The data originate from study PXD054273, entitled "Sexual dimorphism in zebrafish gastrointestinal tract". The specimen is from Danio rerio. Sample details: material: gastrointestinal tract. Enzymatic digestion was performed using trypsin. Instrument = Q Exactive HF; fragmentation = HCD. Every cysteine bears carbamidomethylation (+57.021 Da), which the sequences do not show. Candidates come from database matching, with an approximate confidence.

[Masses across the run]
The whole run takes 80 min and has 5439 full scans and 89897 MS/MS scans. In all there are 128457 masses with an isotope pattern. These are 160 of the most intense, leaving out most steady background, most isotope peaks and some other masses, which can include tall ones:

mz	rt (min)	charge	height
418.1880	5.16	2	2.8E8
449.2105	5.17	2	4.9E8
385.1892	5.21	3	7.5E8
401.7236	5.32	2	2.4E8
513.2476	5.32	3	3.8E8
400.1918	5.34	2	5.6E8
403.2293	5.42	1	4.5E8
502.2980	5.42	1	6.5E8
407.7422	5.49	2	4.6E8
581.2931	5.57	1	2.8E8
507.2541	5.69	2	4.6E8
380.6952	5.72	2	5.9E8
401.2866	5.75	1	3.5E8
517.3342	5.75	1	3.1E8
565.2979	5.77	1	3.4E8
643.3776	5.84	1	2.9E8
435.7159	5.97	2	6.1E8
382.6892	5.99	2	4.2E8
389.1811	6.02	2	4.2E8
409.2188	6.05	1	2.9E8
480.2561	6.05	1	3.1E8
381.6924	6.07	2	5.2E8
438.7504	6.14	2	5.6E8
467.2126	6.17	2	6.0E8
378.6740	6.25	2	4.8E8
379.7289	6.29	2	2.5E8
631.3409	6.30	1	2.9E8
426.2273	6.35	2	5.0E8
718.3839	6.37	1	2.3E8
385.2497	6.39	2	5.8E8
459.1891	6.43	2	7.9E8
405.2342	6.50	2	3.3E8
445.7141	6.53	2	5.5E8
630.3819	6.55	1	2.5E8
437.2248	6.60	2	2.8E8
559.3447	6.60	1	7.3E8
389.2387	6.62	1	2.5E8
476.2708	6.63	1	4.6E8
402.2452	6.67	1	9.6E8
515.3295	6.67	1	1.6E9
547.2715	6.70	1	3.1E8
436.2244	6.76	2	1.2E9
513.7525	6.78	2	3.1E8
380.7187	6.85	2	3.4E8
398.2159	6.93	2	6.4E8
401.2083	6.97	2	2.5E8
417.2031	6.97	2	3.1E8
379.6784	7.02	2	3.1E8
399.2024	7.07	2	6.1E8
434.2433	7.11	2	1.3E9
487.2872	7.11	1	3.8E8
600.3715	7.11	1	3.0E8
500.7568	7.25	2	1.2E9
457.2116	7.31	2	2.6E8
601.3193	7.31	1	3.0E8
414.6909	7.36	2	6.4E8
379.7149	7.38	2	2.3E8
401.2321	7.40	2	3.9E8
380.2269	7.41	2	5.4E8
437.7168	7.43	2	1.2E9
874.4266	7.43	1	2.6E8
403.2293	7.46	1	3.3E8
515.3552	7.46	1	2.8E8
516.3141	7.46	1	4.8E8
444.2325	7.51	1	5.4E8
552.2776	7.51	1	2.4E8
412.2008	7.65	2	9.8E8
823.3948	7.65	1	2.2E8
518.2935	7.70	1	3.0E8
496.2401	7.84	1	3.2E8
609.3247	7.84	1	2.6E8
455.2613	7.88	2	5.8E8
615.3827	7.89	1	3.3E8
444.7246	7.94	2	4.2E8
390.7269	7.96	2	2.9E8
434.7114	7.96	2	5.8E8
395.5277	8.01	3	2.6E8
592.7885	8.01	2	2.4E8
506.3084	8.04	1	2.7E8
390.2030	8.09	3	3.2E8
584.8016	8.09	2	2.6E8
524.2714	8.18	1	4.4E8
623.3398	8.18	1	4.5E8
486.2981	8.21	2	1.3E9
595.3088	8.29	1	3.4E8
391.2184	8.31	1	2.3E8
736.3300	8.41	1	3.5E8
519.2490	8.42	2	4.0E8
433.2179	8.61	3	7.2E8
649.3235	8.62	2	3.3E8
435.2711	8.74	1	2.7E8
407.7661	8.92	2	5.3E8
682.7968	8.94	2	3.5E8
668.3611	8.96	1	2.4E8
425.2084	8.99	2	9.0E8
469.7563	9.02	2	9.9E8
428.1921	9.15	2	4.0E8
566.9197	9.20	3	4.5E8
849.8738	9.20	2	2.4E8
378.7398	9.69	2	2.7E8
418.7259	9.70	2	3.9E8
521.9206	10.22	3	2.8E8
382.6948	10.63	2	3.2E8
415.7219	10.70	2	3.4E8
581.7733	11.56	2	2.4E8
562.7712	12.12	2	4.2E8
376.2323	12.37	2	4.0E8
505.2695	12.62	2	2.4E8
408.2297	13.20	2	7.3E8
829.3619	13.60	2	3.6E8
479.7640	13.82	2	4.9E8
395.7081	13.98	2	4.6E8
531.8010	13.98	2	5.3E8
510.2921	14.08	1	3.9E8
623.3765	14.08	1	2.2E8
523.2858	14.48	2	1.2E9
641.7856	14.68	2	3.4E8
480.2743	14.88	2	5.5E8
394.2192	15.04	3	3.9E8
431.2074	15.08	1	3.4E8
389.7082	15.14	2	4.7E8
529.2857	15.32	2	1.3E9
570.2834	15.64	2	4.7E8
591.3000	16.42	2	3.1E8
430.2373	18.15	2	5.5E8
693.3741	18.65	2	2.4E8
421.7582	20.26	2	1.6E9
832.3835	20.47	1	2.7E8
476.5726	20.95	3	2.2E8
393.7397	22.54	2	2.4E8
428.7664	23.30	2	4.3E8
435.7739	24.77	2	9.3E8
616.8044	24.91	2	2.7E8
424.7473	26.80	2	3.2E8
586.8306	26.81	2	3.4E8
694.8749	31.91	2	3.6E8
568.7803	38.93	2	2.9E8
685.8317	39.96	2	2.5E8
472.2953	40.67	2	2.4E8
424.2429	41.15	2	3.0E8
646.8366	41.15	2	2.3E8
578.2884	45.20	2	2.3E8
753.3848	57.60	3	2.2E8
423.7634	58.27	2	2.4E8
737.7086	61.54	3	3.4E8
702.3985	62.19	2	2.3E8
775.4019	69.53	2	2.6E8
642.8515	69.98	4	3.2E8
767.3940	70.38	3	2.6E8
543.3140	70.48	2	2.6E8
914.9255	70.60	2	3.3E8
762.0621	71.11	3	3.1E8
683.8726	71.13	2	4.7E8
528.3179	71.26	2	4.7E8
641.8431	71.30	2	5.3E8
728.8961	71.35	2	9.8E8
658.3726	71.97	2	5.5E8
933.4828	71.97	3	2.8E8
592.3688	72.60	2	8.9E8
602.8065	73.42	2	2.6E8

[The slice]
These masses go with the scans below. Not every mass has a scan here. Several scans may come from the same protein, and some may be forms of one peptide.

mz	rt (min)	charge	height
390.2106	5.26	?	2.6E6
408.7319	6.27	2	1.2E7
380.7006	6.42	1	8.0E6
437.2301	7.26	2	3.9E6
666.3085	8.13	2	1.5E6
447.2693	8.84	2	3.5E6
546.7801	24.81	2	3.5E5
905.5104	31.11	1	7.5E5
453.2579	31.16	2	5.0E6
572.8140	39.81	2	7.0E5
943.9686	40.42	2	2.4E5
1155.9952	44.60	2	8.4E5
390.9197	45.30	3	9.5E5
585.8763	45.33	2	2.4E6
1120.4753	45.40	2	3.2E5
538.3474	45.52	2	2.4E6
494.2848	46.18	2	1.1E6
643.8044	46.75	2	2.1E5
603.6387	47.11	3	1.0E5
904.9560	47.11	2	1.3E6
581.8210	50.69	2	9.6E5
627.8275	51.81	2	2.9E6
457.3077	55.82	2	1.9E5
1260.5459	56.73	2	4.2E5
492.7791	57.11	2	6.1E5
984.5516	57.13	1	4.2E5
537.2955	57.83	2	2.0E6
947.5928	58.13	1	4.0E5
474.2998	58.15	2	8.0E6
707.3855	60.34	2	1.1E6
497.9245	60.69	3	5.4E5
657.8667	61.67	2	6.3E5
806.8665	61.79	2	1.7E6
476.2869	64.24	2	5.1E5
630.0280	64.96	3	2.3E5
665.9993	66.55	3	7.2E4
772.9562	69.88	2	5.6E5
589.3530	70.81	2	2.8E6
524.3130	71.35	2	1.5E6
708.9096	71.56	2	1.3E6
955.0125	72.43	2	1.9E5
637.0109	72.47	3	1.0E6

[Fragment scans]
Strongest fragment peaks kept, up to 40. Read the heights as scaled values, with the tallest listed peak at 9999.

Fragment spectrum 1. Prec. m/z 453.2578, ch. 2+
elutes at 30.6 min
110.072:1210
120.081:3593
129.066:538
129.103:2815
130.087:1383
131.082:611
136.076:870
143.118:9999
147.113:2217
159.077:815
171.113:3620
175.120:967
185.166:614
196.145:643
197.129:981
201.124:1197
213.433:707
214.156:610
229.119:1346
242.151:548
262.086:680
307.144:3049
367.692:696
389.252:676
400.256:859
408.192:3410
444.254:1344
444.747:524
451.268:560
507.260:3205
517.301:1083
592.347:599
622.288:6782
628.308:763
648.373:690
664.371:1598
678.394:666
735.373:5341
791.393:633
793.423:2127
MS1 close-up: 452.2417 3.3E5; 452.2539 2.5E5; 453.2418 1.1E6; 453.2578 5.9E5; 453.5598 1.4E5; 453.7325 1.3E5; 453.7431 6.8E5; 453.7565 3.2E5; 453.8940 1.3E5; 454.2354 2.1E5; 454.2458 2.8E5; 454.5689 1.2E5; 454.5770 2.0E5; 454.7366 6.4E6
Peptide matches: {"QIFGEAIK": "high"}
Protein: Cathepsin D (ctsd, Q8AWD9)
Explained peaks: Imm-F at 120.081, y1-H2O at 129.103, y1 at 147.113, y6 at 664.371, y1-NH3 at 130.087, parent-H2O++ at 444.254, y5 at 517.301, b6-H2O at 628.308, a2 at 214.156, b2 at 242.151, parent-NH3++ at 444.747

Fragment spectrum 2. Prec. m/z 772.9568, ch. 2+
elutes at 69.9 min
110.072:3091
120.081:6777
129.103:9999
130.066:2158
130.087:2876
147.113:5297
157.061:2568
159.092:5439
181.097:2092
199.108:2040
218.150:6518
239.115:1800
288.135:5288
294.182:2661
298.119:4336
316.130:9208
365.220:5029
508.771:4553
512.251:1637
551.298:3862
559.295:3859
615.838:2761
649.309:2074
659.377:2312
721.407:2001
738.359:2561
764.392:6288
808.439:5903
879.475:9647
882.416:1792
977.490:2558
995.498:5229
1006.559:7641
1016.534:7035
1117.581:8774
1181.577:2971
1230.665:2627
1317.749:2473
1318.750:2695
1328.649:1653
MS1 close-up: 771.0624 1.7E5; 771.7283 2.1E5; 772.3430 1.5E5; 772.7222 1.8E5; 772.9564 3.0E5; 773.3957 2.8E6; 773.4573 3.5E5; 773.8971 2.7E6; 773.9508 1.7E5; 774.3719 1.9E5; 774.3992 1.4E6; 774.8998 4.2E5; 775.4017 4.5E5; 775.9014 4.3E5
Peptide matches: {"KVPTLPTISFSLGGK": "low"}
Protein: Cathepsin D (ctsd, Q8AWD9), if the peptide is right
Explained peaks: y1-H2O at 129.103, y10 at 1006.559, Imm-F at 120.081, y1 at 147.113, y1-NH3 at 130.087, y13 M+1 at 1318.750, y13 at 1317.749, y13++ at 659.377
Further peaks fit a co-eluting peptide: EWITHASGIWFAK, charge 2, m/z 773.40; its peaks: y2 at 218.150, b2 at 316.130, y3 at 365.220, y4 at 551.298, y6 at 721.407, b6 at 738.359, y7 at 808.439, y8 at 879.475, b8 at 882.416, b9 at 995.498, y9 at 1016.534, y10 at 1117.581, b10 at 1181.577, y11 at 1230.665, b11 at 1328.649

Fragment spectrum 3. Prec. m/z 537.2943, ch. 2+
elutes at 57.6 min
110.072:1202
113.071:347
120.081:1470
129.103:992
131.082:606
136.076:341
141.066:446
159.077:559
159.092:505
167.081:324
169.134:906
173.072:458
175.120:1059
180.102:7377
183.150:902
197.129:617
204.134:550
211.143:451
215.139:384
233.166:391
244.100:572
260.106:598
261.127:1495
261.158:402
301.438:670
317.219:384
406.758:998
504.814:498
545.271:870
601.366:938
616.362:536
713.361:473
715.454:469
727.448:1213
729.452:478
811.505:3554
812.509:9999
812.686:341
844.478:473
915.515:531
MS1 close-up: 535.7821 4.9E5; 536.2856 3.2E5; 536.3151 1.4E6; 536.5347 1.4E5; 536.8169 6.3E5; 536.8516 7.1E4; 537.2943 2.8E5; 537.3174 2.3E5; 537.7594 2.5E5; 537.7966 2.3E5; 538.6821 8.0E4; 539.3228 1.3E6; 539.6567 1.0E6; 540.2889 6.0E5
Peptide matches: {"GTADLDALLGK": "high"}
Protein: Aminoacyl tRNA synthase complex-interacting multifunctional protein 2 isoform X1 (aimp2, A0A8M9PXA5)
Explained peaks: y1-H2O at 129.103, a2 at 131.082, b2 at 159.077, y2 at 204.134, y6 at 616.362, y9 at 915.515, y7 at 729.452, y8 at 844.478, b2-H2O at 141.066, y3 at 317.219

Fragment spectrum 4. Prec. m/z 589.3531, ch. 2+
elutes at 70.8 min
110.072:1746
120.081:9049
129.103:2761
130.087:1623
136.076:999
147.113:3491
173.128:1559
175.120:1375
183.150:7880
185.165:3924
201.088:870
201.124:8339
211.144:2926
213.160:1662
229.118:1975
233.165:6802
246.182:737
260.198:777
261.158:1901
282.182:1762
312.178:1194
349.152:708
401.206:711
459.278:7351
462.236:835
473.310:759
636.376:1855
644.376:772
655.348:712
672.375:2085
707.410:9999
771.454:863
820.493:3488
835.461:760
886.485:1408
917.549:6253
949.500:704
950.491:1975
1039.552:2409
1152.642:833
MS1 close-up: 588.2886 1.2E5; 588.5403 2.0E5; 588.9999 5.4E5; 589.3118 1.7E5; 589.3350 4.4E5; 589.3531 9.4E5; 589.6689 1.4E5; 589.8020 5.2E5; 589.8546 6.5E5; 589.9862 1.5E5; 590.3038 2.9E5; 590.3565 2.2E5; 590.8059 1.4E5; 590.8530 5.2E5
Peptide matches: {"LFPIAYNLVK": "very high"}
Protein: SEC14-like lipid-binding 7 (sec14l7, A0A0R4IAC3)
Explained peaks: y6 at 707.410, Imm-F at 120.081, internal-PI-CO at 183.150, y8++ at 459.278, a2 at 233.165, y8 at 917.549, internal-LV-CO at 185.165, y1 at 147.113, y7 at 820.493, internal-PI at 211.144, y1-H2O at 129.103, internal-PIAYNL at 672.375, b2 at 261.158, y5 at 636.376, internal-PIA at 282.182, internal-LV at 213.160, y1-NH3 at 130.087, Imm-Y at 136.076, internal-IAYN at 462.236, y4 at 473.310, y2 at 246.182, internal-AYN at 349.152

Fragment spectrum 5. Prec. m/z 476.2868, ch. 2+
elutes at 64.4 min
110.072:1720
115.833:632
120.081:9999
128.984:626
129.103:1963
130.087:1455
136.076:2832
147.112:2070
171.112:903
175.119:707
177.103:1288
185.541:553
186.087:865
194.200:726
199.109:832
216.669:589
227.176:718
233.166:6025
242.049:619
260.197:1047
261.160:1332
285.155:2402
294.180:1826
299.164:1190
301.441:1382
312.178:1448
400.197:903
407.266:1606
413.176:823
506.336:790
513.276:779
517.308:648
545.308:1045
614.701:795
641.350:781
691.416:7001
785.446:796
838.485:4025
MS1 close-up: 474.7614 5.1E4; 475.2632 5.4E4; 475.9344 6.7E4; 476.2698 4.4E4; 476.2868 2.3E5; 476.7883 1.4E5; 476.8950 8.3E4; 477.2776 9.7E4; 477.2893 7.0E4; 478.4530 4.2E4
Peptide matches: {"LFGQVLFK": "very high"}
Protein: Centromere/kinetochore protein zw10 homolog (zw10, Q803G9)
Explained peaks: Imm-F at 120.081, y6 at 691.416, a2 at 233.166, y7 at 838.485, internal-GQV at 285.155, y1 at 147.112, y1-H2O at 129.103, y2 at 294.180, y3 at 407.266, y1-NH3 at 130.087, b2 at 261.160, b5 at 545.308, internal-GQ at 186.087, y4 at 506.336

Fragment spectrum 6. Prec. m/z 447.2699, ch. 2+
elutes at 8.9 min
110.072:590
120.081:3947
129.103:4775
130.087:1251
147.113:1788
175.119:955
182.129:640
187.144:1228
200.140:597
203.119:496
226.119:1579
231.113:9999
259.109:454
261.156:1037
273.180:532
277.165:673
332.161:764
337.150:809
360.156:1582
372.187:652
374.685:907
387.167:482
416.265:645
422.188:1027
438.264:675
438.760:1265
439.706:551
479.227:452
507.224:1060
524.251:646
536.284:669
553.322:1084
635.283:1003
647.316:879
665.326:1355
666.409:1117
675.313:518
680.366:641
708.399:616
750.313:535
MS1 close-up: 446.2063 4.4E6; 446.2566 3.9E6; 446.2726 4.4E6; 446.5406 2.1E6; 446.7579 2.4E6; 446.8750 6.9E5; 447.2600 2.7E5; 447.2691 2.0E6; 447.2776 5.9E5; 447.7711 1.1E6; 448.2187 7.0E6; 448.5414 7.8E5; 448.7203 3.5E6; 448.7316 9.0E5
Peptide matches: {"QVIHQLR": "high"}
Protein: Centromere/kinetochore protein zw10 homolog (zw10, Q803G9)
Explained peaks: parent-NH3++ at 438.760, y5 at 666.409, y4 at 553.322, y1 at 175.119, parent-H2O++ at 438.264, y4++ at 277.165, y3 at 416.265, a2 at 200.140, Imm-H at 110.072

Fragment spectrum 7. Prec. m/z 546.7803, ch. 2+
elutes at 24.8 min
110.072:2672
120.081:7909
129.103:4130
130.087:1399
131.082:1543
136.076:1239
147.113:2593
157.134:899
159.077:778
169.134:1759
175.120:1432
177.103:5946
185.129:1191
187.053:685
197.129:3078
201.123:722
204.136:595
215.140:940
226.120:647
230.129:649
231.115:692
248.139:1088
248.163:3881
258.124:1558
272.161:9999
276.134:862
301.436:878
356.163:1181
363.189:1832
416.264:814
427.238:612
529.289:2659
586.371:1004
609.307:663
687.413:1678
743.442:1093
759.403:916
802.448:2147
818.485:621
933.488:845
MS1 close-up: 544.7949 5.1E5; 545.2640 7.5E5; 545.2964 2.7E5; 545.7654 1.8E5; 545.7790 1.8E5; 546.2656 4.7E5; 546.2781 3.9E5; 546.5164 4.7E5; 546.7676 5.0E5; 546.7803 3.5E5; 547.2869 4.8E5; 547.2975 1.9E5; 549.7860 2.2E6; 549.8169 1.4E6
Peptide matches: {"SAMDTAVLQR as its M+1 isotope": "high"}
Protein: Engulfment and cell motility protein 1 isoform X1 (elmo1, A0AC58HXW5)
Explained peaks: y7 at 802.448, y6 at 687.413, a2 at 131.082, y1 at 175.120, y5 at 586.371, y8 at 933.488, y3 at 416.264, b2 at 159.077

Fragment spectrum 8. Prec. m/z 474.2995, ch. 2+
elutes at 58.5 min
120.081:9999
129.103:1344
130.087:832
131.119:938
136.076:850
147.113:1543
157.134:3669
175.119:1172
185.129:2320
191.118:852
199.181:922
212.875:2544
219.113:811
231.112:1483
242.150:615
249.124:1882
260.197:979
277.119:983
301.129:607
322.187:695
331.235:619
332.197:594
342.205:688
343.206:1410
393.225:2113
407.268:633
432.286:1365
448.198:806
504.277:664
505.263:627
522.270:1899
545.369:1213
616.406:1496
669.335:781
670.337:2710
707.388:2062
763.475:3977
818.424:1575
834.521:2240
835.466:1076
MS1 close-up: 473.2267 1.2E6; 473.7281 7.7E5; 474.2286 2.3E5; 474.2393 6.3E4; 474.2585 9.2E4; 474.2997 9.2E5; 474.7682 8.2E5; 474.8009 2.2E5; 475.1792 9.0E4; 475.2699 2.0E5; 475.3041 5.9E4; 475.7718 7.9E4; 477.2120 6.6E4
Peptide matches: {"IAFAITAIK": "very high"}
Protein: Small ribosomal subunit protein uS13 (rps18, Q8JGS9)
Explained peaks: Imm-F at 120.081, y7 at 763.475, a2 at 157.134, b2 at 185.129, y8 at 834.521, y1 at 147.113, y6 at 616.406, y4 at 432.286, y1-H2O at 129.103, y5 at 545.369, y2 at 260.197, internal-AF-CO at 191.118, y1-NH3 at 130.087, internal-AF at 219.113, y3 at 331.235, b3 at 332.197

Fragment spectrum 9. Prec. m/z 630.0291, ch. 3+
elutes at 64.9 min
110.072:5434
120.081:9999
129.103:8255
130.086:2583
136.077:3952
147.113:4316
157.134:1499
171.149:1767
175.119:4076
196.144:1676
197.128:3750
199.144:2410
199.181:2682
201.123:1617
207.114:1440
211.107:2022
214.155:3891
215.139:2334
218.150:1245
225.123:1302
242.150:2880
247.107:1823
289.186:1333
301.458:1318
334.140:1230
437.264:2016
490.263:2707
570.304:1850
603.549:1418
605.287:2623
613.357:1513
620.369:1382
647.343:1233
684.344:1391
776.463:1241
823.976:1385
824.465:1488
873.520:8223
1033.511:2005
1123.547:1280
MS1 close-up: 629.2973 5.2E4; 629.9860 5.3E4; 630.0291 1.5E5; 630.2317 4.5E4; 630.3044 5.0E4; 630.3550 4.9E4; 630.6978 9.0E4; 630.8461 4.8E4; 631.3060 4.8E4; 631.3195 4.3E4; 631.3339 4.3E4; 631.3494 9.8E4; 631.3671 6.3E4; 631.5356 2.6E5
Peptide matches: {"QIFGEAIKQPGVAFIAAK": "high"}
Protein: Cathepsin D (ctsd, Q8AWD9)
Explained peaks: Imm-F at 120.081, y1-H2O at 129.103, y9 at 873.520, y1 at 147.113, a2 at 214.155, b2 at 242.150, y1-NH3 at 130.086, y9++ at 437.264, y2-NH3 at 201.123, y12-NH3++ at 613.357, y16++ at 823.976, y6 at 620.369, y3 at 289.186, b2-NH3 at 225.123, y2 at 218.150, y8 at 776.463, internal-FGE at 334.140

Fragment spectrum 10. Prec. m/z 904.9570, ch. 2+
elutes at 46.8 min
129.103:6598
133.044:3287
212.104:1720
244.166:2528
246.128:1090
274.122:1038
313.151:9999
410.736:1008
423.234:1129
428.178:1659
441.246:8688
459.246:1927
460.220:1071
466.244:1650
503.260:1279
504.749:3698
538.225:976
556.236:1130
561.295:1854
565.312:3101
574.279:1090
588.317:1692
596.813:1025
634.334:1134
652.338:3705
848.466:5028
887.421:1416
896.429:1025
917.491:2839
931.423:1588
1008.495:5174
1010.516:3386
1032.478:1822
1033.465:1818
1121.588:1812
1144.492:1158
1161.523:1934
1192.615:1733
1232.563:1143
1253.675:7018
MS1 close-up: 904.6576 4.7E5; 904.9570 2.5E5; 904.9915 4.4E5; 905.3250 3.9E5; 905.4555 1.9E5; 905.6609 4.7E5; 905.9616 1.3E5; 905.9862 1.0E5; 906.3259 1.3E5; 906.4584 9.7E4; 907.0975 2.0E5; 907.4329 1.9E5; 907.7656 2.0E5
Peptide matches: {"NPDTQPGGELLLGGTDPK": "high"}
Protein: Cathepsin D (ctsd, Q8AWD9)
Explained peaks: y13 at 1253.675, y1-H2O at 129.103, y2 at 244.166, b2 at 212.104, b4 at 428.178, b5 at 556.236, y6 at 574.279, b5-H2O at 538.225

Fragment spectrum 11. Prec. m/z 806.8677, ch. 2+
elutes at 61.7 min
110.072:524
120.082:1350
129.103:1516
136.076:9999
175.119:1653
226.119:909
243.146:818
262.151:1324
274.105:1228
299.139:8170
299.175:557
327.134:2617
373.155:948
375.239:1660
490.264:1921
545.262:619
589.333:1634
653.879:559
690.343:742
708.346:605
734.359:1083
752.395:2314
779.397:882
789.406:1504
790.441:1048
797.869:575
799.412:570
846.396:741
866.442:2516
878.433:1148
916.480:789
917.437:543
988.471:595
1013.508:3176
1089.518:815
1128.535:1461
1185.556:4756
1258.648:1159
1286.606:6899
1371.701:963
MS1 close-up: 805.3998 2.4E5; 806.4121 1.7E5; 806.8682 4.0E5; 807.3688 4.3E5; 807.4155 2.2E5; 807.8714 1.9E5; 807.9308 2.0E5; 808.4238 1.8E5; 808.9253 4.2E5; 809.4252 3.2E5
Peptide matches: {"YYTGDFNYVDISR": "very high"}
Protein: Cathepsin D (ctsd, Q8AWD9)
Explained peaks: Imm-Y at 136.076, a2 at 299.139, y11 at 1286.606, y10 at 1185.556, y8 at 1013.508, b2 at 327.134, y7 at 866.442, y6 at 752.395, y4 at 490.264, y3 at 375.239, y1 at 175.119, y5 at 589.333, y9 at 1128.535, Imm-F at 120.082, y2 at 262.151, internal-TGD at 274.105, parent-H2O++ at 797.869

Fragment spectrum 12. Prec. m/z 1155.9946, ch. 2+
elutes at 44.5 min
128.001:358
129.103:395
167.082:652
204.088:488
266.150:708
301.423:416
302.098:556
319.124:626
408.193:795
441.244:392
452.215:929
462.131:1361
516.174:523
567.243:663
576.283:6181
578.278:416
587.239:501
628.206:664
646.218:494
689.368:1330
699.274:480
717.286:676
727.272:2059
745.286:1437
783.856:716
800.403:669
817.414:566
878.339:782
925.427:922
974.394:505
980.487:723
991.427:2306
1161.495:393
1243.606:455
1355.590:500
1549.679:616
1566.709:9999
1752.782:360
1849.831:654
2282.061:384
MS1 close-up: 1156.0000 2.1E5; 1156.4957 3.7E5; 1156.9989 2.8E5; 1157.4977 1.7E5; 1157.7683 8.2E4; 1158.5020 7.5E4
Peptide matches: {"ADDCPSVPNCSQYQLPACTK": "very high"}
Protein: Si:dkey-203a12.4 (spink2.10, A0A0R4ITM8)
Explained peaks: y13 at 1566.709, y5 at 576.283, b7-H2O at 727.272, b7 at 745.286, b4 at 462.131, y6 at 689.368, y16++ at 925.427, y3 at 408.193, y8 at 980.487, y13++ at 783.856, a7 at 717.286, y7-NH3 at 800.403, b6-H2O at 628.206, y16 at 1849.831, y13-NH3 at 1549.679, y7 at 817.414, b3 at 302.098, y11 at 1355.590, b6 at 646.218, y1-H2O at 129.103, y15 at 1752.782

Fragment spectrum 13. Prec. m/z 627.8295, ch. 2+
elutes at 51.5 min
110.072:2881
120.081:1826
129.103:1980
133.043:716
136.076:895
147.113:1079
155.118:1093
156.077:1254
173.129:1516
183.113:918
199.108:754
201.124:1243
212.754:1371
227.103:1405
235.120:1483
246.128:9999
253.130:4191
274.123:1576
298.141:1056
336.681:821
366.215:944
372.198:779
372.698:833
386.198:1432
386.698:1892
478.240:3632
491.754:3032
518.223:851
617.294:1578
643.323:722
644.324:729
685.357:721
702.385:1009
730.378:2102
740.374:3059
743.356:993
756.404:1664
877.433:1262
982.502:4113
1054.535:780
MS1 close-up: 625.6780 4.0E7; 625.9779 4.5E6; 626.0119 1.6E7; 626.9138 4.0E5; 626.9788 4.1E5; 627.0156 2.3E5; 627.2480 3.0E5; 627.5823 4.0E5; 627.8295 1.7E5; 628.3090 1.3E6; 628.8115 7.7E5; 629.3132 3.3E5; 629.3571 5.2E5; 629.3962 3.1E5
Peptide matches: {"TVVMQYLSSAR": "low"}
Protein: Si:ch211-105c13.3 (si:ch211-105c13.3, E7FAE7), if the peptide is right
Explained peaks: y8++ at 478.240, a2 at 173.129, b2 at 201.124, b2-H2O at 183.113, Imm-Y at 136.076, y9 at 1054.535

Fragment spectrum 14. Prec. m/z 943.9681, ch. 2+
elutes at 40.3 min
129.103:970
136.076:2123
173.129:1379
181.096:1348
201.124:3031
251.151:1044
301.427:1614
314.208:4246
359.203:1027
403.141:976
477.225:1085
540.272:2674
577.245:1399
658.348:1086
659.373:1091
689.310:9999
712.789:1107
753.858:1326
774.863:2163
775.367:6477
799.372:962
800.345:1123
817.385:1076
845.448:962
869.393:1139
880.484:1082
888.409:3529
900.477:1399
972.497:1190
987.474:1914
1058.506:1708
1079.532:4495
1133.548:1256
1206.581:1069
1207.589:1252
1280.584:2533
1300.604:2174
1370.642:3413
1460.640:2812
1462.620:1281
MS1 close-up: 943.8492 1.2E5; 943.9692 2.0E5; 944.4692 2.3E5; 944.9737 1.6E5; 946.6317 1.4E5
Peptide matches: {"SLLICGGQAVAQPDNTDK": "very high"}
Protein: Uncharacterized protein isoform X1 (LOC108179096, A0A8M9P9U0)
Explained peaks: y6 at 689.310, b3 at 314.208, y8 at 888.409, b2 at 201.124, y14 at 1460.640, y13 at 1300.604, y9 at 987.474, y10 at 1058.506, b9 at 900.477, a2 at 173.129, y7-NH3 at 800.345, y4 at 477.225, y7 at 817.385, internal-CGGQ at 403.141, y1-H2O at 129.103, y7-H2O at 799.372

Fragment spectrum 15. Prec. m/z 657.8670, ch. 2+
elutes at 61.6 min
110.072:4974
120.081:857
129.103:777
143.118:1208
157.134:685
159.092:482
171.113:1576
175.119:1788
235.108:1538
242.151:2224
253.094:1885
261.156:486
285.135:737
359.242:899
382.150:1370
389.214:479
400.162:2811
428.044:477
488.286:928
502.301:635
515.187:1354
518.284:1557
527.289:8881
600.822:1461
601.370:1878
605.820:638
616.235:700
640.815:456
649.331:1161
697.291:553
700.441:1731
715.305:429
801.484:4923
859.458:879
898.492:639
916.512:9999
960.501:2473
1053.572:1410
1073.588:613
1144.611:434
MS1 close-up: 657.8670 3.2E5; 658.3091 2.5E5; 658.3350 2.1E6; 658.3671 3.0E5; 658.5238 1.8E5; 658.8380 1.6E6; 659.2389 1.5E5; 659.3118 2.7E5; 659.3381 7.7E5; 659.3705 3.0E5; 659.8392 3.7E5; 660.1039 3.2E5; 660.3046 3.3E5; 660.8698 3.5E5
Peptide matches: {"GLAITDEILQNK": "very high"}
Protein: polynucleotide adenylyltransferase (papola, A0A8M2B770)
Explained peaks: y8 at 960.501, b3 at 242.151, b2 at 171.113, a2 at 143.118, y7 at 859.458, y1-H2O at 129.103, y4 at 502.301, y9 at 1073.588, y2 at 261.156, y3 at 389.214
Further peaks fit a co-eluting peptide: DFHDTVLELAR, charge 2, m/z 658.33; its peaks: y1 at 175.119, y3 at 359.242, b3 at 400.162, y4 at 488.286, b4 at 515.187, y5 at 601.370, b5 at 616.235, y6 at 700.441, b6 at 715.305, y7 at 801.484, y8 at 916.512, y9 at 1053.572

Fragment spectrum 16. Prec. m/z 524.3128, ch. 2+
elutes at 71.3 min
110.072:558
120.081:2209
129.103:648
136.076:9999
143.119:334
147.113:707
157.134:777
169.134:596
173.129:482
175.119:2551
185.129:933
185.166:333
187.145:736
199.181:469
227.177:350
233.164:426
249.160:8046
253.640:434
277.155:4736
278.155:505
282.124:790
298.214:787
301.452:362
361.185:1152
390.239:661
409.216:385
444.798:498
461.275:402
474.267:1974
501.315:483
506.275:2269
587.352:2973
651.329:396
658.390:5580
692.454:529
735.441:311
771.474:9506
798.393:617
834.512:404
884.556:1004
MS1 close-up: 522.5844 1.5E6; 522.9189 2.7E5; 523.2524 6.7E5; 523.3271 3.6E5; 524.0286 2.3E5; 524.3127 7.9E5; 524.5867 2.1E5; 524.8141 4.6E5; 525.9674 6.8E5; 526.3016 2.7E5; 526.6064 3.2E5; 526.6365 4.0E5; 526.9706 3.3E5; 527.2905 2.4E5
Peptide matches: {"YLLALLADR": "very high"}
Protein: Paracaspase (malt2, Q9DDL2)
Explained peaks: Imm-Y at 136.076, y7 at 771.474, a2 at 249.160, y6 at 658.390, b2 at 277.155, y5 at 587.352, y1 at 175.119, y4 at 474.267, y3 at 361.185, y8 at 884.556, internal-LA at 185.129, internal-LLA at 298.214, internal-LA-CO at 157.134, b3 at 390.239, internal-LL-CO at 199.181, b4 at 461.275, internal-LL at 227.177

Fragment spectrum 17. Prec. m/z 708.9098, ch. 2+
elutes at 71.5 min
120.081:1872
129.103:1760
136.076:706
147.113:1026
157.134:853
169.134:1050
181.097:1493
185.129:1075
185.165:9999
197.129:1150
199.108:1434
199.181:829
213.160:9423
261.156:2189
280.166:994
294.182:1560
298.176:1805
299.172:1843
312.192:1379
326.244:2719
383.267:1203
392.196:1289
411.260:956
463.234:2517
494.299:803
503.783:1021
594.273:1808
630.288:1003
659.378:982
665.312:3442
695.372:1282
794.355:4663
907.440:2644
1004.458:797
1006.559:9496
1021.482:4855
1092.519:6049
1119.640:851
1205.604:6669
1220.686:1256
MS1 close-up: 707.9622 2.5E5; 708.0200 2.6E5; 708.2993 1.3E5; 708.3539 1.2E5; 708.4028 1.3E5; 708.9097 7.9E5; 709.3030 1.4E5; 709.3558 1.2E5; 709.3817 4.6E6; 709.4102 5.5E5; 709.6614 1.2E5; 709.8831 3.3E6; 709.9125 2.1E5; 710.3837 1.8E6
Peptide matches: {"VPTLPTISFSLGGK": "very high"}
Protein: Cathepsin D (ctsd, Q8AWD9)
Explained peaks: y10 at 1006.559, y3 at 261.156, Imm-F at 120.081, b3 at 298.176, y1-H2O at 129.103, internal-PTL-H2O at 294.182, internal-PTL at 312.192, y7 at 695.372, y12 at 1220.686, a4 at 383.267, b2 at 197.129, a2 at 169.134, y1 at 147.113, y10++ at 503.783, b3-H2O at 280.166, y13++ at 659.378, b4 at 411.260, y11 at 1119.640
Further peaks fit a co-eluting peptide: VILANLEAMAMNK, charge 2, m/z 709.38; its peaks: b2 at 213.160, b3 at 326.244, y3 at 392.196, y4 at 463.234, y5 at 594.273, y6 at 665.312, y7 at 794.355, y8 at 907.440, y9 at 1021.482, y10 at 1092.519, y11 at 1205.604

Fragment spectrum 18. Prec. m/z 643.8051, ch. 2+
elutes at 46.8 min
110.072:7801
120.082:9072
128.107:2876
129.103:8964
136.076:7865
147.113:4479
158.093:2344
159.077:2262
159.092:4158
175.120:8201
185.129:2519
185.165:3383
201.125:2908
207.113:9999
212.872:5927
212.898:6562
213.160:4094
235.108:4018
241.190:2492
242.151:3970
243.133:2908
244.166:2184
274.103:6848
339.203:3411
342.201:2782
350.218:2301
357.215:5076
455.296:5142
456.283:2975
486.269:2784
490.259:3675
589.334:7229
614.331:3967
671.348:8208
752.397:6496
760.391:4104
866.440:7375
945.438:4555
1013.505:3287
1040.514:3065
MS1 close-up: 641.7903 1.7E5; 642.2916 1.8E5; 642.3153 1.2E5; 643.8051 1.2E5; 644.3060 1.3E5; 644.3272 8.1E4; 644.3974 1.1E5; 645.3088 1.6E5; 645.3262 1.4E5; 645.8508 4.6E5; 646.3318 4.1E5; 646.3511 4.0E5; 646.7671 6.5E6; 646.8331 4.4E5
Compared with scan 11, this peptide measures about 326.13 Da lighter. Recurring here: that scan's y1, y4, y5, y6, y7 and y8.
Peptide matches: {"TGDFNYVDISR": "very high"}
Protein: Cathepsin D (ctsd, Q8AWD9)
Explained peaks: Imm-F at 120.082, y1 at 175.120, Imm-Y at 136.076, y7 at 866.440, y5 at 589.334, b3 at 274.103, y6 at 752.397, y4 at 490.259, y8 at 1013.505, y1-NH3 at 158.093, b2 at 159.077

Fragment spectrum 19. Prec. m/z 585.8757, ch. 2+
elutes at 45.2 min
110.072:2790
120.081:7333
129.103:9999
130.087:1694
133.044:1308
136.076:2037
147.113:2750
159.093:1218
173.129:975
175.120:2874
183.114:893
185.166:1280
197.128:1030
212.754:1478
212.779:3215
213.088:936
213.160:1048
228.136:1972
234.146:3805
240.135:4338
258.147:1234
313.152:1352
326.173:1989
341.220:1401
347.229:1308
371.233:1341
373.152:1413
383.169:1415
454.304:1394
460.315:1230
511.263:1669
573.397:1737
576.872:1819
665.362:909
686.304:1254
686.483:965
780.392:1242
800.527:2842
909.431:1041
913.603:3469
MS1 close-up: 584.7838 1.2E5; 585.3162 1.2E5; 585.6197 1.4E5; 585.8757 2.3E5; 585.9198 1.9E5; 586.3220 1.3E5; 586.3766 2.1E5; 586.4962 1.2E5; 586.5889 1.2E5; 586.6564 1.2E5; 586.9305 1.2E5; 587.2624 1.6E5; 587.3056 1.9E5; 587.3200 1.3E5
Peptide matches: {"EKLNIILISK": "very high"}
Protein: Si:dkey-203a12.4 (spink2.10, A0A0R4ITM8)
Explained peaks: y1-H2O at 129.103, b2-H2O at 240.135, y2 at 234.146, y8 at 913.603, y7 at 800.527, y1 at 147.113, parent-H2O++ at 576.872, y5 at 573.397, y1-NH3 at 130.087, internal-LNI at 341.220, internal-LNII at 454.304, b3 at 371.233, y3 at 347.229, b2 at 258.147, y4 at 460.315, y6 at 686.483

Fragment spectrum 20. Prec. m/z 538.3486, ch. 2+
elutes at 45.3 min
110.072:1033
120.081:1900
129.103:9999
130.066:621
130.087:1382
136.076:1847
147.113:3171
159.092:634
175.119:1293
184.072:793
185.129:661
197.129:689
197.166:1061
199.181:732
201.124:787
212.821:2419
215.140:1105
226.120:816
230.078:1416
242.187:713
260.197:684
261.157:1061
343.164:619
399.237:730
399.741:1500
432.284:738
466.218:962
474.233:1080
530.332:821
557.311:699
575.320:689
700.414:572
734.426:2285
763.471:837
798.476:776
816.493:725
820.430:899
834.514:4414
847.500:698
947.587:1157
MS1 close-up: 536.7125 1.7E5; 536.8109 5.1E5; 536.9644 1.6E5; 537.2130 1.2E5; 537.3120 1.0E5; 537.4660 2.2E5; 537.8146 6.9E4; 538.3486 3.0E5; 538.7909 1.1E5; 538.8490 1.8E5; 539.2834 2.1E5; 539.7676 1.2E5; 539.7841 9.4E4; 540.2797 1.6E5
Compared with scan 8, the neutral mass is about 128.10 Da heavier. The peaks in common include that scan's y1, y2, y4, y7 and y8.
Peptide matches: {"KIAFAITAIK": "very high"}
Protein: Small ribosomal subunit protein uS13 (rps18, Q8JGS9)
Explained peaks: y1-H2O at 129.103, y8 at 834.514, y1 at 147.113, Imm-F at 120.081, b8-H2O++ at 399.741, y1-NH3 at 130.087, y9 at 947.587, y7 at 763.471, b8-H2O at 798.476, y4 at 432.284, b8 at 816.493, b2 at 242.187, y2 at 260.197

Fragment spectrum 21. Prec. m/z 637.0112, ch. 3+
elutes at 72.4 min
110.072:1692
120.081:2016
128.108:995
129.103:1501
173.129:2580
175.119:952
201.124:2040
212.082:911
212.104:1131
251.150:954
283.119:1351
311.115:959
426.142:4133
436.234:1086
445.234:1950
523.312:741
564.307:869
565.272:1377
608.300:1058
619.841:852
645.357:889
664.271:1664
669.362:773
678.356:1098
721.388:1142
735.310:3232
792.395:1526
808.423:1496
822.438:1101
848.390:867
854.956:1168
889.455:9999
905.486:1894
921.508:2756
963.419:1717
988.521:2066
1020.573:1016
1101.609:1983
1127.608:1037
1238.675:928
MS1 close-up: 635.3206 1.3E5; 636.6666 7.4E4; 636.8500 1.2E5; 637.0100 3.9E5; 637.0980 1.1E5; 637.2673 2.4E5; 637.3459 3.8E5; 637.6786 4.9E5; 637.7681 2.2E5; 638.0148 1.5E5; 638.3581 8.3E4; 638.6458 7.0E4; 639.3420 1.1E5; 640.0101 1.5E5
Peptide matches: {"VTDEILHLVPNIENFR": "very high"}
Protein: polynucleotide adenylyltransferase (papola, A0A8M2B770)
Explained peaks: y7 at 889.455, b8 at 921.508, a2 at 173.129, y8 at 988.521, b2 at 201.124, Imm-F at 120.081, y9 at 1101.609, y7++ at 445.234, y15++ at 905.486, Imm-H at 110.072, y6 at 792.395, b7 at 808.423, y4 at 565.272, y14++ at 854.956, internal-PN at 212.104, y5 at 678.356, y3 at 436.234, b9 at 1020.573, internal-LH at 251.150, y1 at 175.119, y10 at 1238.675, y10++ at 619.841

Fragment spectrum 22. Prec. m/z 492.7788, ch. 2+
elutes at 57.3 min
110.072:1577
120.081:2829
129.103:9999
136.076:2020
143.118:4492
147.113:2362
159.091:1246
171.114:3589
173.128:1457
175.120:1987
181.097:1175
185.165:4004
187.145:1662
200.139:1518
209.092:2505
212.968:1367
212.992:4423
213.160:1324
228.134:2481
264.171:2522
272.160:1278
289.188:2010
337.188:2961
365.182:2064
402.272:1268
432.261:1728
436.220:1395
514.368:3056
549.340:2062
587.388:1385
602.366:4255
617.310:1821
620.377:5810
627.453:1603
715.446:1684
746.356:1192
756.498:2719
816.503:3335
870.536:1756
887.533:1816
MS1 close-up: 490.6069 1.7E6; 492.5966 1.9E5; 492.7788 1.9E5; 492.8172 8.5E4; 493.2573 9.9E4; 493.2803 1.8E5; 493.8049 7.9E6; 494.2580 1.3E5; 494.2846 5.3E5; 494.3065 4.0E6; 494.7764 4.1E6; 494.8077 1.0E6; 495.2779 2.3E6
Against scan 9, this peptide measures about 903.52 Da lighter. Shared peaks include that scan's y1, y3 and y6.
Peptide matches: {"[-17.0265]-QPGVAFIAAK": "very high"}
Protein: Cathepsin D (ctsd, Q8AWD9)
Explained peaks: y1-H2O at 129.103, y6 at 620.377, a4 at 337.188, Imm-F at 120.081, b2 at 209.092, internal-GVA at 228.134, y1 at 147.113, b4 at 365.182, y5 at 549.340, y3 at 289.188, y2-H2O at 200.139, b5 at 436.220, y3-NH3 at 272.160, y4 at 402.272, a2 at 181.097

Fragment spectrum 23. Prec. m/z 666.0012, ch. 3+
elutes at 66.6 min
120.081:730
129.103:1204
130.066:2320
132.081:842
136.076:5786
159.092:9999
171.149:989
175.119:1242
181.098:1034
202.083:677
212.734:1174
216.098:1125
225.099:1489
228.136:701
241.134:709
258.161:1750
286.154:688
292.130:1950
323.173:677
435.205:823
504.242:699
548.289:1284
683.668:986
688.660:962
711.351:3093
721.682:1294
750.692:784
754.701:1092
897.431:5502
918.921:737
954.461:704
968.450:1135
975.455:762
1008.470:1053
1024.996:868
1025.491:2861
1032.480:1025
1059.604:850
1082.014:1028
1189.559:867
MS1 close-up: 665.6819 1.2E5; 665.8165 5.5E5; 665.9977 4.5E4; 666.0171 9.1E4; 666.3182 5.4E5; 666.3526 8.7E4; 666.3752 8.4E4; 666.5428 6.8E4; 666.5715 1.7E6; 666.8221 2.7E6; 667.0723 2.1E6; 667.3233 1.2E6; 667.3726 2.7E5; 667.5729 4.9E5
Peptide matches: no reliable match

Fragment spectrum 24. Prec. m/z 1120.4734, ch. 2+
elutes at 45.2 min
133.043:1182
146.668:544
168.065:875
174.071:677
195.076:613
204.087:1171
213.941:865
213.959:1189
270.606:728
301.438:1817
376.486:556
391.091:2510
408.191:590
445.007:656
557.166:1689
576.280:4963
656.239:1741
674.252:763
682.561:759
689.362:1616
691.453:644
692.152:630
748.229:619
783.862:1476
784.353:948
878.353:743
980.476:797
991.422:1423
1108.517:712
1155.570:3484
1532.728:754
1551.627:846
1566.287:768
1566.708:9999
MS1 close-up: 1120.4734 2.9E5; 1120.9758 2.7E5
Compared with scan 12, the neutral mass is about 71.04 Da lighter. Recurring here: scan 12's y3, y5, y6, y8, y13 and y13++. Moved by the same mass: that scan's b4 to 391.091 (b3 here), b7 to 674.252 (b6 here).
Peptide matches: {"DDCPSVPNCSQYQLPACTK": "high"}
Protein: Si:dkey-203a12.4 (spink2.10, A0A0R4ITM8)
Explained peaks: y13 at 1566.708, y5 at 576.280, b3 at 391.091, b6-H2O at 656.239, b5-H2O at 557.166, y6 at 689.362, y13++ at 783.862, Imm-C(cam) at 133.043, y8 at 980.476, b6 at 674.252, y3 at 408.191

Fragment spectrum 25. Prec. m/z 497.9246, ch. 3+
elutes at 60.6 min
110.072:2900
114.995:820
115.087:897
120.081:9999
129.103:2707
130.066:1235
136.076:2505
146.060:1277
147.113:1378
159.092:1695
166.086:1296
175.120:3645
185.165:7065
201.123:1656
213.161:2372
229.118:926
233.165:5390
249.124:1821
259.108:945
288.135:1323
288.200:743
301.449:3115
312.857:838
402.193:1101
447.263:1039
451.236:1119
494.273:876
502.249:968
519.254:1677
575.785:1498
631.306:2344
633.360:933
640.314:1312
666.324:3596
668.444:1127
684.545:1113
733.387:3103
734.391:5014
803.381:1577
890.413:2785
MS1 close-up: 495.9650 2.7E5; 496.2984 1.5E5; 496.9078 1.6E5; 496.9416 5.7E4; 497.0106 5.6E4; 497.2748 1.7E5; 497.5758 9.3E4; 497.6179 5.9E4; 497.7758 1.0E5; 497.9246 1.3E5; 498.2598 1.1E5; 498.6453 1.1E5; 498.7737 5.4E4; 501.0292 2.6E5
Peptide matches: {"LVEFLSHFQTDR": "very high"}
Protein: Calcium binding protein 39, like 1 isoform X1 (cab39l1, A0AB32T8Z7)
Explained peaks: Imm-F at 120.081, a2 at 185.165, y1 at 175.120, y5 at 666.324, Imm-H at 110.072, y7 at 890.413, b2 at 213.161, y10-H2O++ at 631.306, y4 at 519.254, internal-LS at 201.123, y6 at 803.381, y9++ at 575.785, y10++ at 640.314, y6++ at 402.193, y8++ at 502.249, internal-VE at 229.118

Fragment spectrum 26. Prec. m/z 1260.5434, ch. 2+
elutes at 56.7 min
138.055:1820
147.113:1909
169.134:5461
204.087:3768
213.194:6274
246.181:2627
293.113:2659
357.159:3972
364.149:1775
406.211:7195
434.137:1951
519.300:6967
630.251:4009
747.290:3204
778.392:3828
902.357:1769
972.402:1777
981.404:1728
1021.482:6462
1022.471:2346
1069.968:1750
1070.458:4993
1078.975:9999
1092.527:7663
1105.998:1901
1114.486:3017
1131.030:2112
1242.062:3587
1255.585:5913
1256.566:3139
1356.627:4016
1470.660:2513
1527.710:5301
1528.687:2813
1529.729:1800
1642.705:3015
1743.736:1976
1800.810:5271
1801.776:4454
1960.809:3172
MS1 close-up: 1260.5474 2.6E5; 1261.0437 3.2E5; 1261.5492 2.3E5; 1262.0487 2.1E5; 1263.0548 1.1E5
Peptide matches: {"EYAPVCGTDGNTYANECVLCVK": "very high"}
Protein: Si:dkey-203a12.4 (spink2.10, A0A0R4ITM8)
Explained peaks: y19++ at 1078.975, y9 at 1092.527, y3 at 406.211, y4 at 519.300, y8 at 1021.482, y10 at 1255.585, y13 at 1527.710, y16 at 1800.810, y19-NH3++ at 1070.458, y11 at 1356.627, internal-PVCGTD at 630.251, internal-PVC at 357.159, y6 at 778.392, y17 at 1960.809, y20++ at 1114.486, y14 at 1642.705, b2 at 293.113, y2 at 246.181, y12 at 1470.660, y15 at 1743.736, internal-CGTD at 434.137, y1 at 147.113, y20-NH3++ at 1105.998, y17-NH3++ at 972.402, b3 at 364.149, y19-H2O++ at 1069.968

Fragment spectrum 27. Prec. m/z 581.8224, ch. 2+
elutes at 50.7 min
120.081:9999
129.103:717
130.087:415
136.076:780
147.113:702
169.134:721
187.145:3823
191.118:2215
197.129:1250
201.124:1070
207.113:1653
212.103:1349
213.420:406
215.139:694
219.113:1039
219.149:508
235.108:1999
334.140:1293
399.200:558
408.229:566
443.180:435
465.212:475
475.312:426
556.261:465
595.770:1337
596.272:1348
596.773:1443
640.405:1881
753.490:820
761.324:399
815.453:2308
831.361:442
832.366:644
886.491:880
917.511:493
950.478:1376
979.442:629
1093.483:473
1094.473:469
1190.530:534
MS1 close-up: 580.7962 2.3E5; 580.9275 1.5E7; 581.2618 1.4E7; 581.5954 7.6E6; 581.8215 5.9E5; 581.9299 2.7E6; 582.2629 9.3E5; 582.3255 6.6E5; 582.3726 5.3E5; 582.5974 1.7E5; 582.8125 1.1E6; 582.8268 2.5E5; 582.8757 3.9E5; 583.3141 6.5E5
Peptide matches: {"AYIPDTEILK": "high"}
Protein: Glycerophosphodiester phosphodiesterase domain containing 3 (gdpd3a, Q6P2T3)
Explained peaks: y7 at 815.453, b2 at 235.108, a2 at 207.113, Imm-Y at 136.076, y1-H2O at 129.103, y1 at 147.113, y7++ at 408.229, y1-NH3 at 130.087

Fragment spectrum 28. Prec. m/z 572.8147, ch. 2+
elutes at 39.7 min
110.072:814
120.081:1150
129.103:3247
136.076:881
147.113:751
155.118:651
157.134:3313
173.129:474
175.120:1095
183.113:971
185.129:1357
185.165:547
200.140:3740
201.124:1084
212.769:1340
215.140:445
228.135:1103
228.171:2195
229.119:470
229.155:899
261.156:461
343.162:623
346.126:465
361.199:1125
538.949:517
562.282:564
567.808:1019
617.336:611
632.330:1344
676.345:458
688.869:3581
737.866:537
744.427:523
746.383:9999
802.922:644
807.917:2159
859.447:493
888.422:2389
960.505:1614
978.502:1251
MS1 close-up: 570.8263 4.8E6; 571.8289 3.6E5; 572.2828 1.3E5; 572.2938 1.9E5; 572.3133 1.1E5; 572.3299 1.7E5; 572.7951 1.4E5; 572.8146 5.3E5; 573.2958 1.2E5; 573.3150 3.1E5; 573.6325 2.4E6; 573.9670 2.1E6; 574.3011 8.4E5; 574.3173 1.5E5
Against scan 15, the neutral mass is about 170.10 Da lighter. Shared peaks include scan 15's y2, y7 and y8.
Peptide matches: {"AITDEILQNK": "high"}
Protein: polynucleotide adenylyltransferase (papola, A0A8M2B770)
Explained peaks: a2 at 157.134, y1-H2O at 129.103, y8 at 960.505, b2 at 185.129, y1 at 147.113, y6 at 744.427, y7 at 859.447, y2 at 261.156

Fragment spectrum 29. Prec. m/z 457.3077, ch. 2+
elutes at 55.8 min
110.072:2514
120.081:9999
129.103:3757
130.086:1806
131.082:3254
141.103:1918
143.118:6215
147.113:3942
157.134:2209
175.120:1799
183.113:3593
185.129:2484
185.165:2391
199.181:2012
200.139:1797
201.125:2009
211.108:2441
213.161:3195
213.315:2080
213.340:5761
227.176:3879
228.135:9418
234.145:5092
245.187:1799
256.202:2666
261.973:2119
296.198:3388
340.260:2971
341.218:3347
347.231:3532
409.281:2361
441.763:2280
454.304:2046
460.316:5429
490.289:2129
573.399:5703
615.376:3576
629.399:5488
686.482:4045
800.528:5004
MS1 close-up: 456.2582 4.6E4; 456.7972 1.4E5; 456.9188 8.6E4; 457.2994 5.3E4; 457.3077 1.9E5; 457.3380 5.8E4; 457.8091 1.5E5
Against scan 19, this peptide measures about 257.14 Da lighter. Shared peaks include scan 19's y1, y2, y3, y4, y5, y6 and y7.
Peptide matches: {"LNIILISK": "very high"}
Protein: Si:dkey-203a12.4 (spink2.10, A0A0R4ITM8)
Explained peaks: b2 at 228.135, y5 at 573.399, y4 at 460.316, y2 at 234.145, y7 at 800.528, y6 at 686.482, y1 at 147.113, y1-H2O at 129.103, y3 at 347.231, b3 at 341.218, internal-IIL at 340.260, b2-NH3 at 211.108, b4 at 454.304, y1-NH3 at 130.086, a2 at 200.139

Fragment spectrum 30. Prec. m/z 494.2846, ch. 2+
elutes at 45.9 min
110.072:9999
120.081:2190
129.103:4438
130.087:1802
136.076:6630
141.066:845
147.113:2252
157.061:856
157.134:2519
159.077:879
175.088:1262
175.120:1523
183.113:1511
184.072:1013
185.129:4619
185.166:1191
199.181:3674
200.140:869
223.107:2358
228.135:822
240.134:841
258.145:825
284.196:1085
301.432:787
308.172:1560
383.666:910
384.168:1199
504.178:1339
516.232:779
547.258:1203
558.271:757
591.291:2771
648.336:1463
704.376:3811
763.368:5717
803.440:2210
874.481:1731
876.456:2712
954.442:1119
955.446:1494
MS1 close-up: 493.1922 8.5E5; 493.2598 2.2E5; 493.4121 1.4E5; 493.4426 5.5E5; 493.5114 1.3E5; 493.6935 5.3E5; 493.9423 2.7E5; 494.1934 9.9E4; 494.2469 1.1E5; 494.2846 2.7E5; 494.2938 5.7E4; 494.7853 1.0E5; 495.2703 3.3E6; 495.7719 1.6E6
Peptide matches: {"IAVLGSNWK": "very high"}
Protein: SEC14-like lipid-binding 7 (sec14l7, A0A0R4IAC3)
Explained peaks: b2 at 185.129, y1-H2O at 129.103, y6 at 704.376, y5 at 591.291, a2 at 157.134, y1 at 147.113, y7 at 803.440, y1-NH3 at 130.087, y8 at 874.481, b3 at 284.196, internal-LGS-H2O at 240.134, internal-LGS at 258.145

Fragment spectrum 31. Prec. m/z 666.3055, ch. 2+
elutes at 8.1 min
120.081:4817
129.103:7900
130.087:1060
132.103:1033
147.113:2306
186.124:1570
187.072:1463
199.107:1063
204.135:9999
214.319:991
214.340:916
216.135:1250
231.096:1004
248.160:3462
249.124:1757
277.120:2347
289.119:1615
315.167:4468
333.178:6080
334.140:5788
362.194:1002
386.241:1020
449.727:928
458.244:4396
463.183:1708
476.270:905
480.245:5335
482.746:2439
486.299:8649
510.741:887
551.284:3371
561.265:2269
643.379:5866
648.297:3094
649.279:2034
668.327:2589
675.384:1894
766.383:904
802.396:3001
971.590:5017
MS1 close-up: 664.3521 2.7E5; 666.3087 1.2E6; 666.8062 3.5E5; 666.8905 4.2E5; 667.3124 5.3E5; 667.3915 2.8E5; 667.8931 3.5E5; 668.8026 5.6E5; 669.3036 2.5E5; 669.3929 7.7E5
Peptide matches: no peptide assigned

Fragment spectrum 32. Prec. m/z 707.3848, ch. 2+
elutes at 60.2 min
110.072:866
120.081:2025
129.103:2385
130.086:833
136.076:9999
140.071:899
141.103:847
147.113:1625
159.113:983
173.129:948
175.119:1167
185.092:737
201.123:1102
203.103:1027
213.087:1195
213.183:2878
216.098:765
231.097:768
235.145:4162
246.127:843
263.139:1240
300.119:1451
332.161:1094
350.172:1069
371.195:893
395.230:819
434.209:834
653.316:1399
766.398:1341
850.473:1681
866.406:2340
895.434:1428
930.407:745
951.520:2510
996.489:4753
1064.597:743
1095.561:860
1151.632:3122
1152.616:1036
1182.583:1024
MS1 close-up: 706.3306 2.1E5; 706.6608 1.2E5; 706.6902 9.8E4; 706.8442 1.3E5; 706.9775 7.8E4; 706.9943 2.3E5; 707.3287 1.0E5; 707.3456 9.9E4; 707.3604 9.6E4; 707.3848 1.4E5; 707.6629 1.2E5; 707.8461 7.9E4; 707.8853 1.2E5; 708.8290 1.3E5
Peptide matches: {"VYSLTGEQYILK": "high"}
Protein: Cathepsin D (ctsd, Q8AWD9)
Explained peaks: Imm-Y at 136.076, a2 at 235.145, y10 at 1151.632, y8 at 951.520, y1-H2O at 129.103, y7 at 850.473, y1 at 147.113, b2 at 263.139, internal-SL at 201.123, b3-H2O at 332.161, b3 at 350.172, internal-SL-CO at 173.129, y1-NH3 at 130.086, y9 at 1064.597

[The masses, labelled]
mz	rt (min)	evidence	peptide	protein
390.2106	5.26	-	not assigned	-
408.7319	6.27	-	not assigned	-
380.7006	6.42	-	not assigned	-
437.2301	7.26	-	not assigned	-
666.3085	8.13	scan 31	not assigned	-
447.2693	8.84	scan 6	QVIHQLR	zw10
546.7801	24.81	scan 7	SAMDTAVLQR as its M+1 isotope	elmo1
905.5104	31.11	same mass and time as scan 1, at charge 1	QIFGEAIK	ctsd
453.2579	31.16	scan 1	QIFGEAIK	ctsd
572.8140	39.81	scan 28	AITDEILQNK	papola
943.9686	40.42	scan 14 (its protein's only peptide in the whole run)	SLLICGGQAVAQPDNTDK	Uncharacterized protein isoform X1 (A0A8M9P9U0) (rests on one peptide)
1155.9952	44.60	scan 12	ADDCPSVPNCSQYQLPACTK	spink2.10
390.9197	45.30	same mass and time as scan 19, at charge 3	EKLNIILISK	spink2.10
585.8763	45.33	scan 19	EKLNIILISK	spink2.10
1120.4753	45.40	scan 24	DDCPSVPNCSQYQLPACTK	spink2.10
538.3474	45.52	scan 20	KIAFAITAIK	rps18
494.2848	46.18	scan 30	IAVLGSNWK	sec14l7
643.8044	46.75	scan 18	TGDFNYVDISR	ctsd
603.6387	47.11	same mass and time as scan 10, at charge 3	NPDTQPGGELLLGGTDPK	ctsd
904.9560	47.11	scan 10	NPDTQPGGELLLGGTDPK	ctsd
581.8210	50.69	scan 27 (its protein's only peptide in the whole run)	AYIPDTEILK	gdpd3a (rests on one peptide)
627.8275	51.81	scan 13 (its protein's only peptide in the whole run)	TVVMQYLSSAR (uncertain)	si:ch211-105c13.3, if the peptide is right (rests on one peptide)
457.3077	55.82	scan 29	LNIILISK	spink2.10
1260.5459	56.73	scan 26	EYAPVCGTDGNTYANECVLCVK	spink2.10
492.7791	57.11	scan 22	[-17.0265]-QPGVAFIAAK	ctsd
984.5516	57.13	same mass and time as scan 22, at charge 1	[-17.0265]-QPGVAFIAAK	ctsd
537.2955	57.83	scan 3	GTADLDALLGK	aimp2
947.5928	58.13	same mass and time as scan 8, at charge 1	IAFAITAIK	rps18
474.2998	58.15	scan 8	IAFAITAIK	rps18
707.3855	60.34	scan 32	VYSLTGEQYILK	ctsd
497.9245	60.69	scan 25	LVEFLSHFQTDR	cab39l1
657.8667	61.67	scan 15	GLAITDEILQNK	papola
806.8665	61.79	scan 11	YYTGDFNYVDISR	ctsd
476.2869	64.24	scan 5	LFGQVLFK	zw10
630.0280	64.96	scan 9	QIFGEAIKQPGVAFIAAK	ctsd
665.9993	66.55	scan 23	not assigned	-
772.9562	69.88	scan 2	KVPTLPTISFSLGGK (uncertain)	ctsd, if the peptide is right
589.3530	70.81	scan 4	LFPIAYNLVK	sec14l7
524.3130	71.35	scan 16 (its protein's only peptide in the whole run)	YLLALLADR	malt2 (rests on one peptide)
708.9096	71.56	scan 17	VPTLPTISFSLGGK	ctsd
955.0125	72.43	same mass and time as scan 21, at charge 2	VTDEILHLVPNIENFR	papola
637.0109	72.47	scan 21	VTDEILHLVPNIENFR	papola

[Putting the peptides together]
- Scans 1, 9, 10, 11, 17, 18, 22 and 32: 8 peptides of Cathepsin D (ctsd, Q8AWD9). These scans cover residues 163-180, 222-252 and 318-343 of its 398 residues. Scan 2 may belong here too.
- Scans 4 and 30: 2 peptides of SEC14-like lipid-binding 7 (sec14l7, A0A0R4IAC3). These scans cover residues 211-220 and 231-239 of its 405 residues.
- Scans 5 and 6: 2 peptides of Centromere/kinetochore protein zw10 homolog (zw10, Q803G9). These scans cover residues 244-251 and 619-625 of its 771 residues.
- Scans 8 and 20: 2 peptides of Small ribosomal subunit protein uS13 (rps18, Q8JGS9). These scans cover residues 25-34 of its 152 residues.
- Scans 12, 19, 24, 26 and 29: 5 peptides of Si:dkey-203a12.4 (spink2.10, A0A0R4ITM8). These scans cover residues 18-59 and 63-72 of its 76 residues.
- Scans 15, 21 and 28: 3 peptides of polynucleotide adenylyltransferase (papola, A0A8M2B770). These scans cover residues 205-220 and 343-354 of its 724 residues.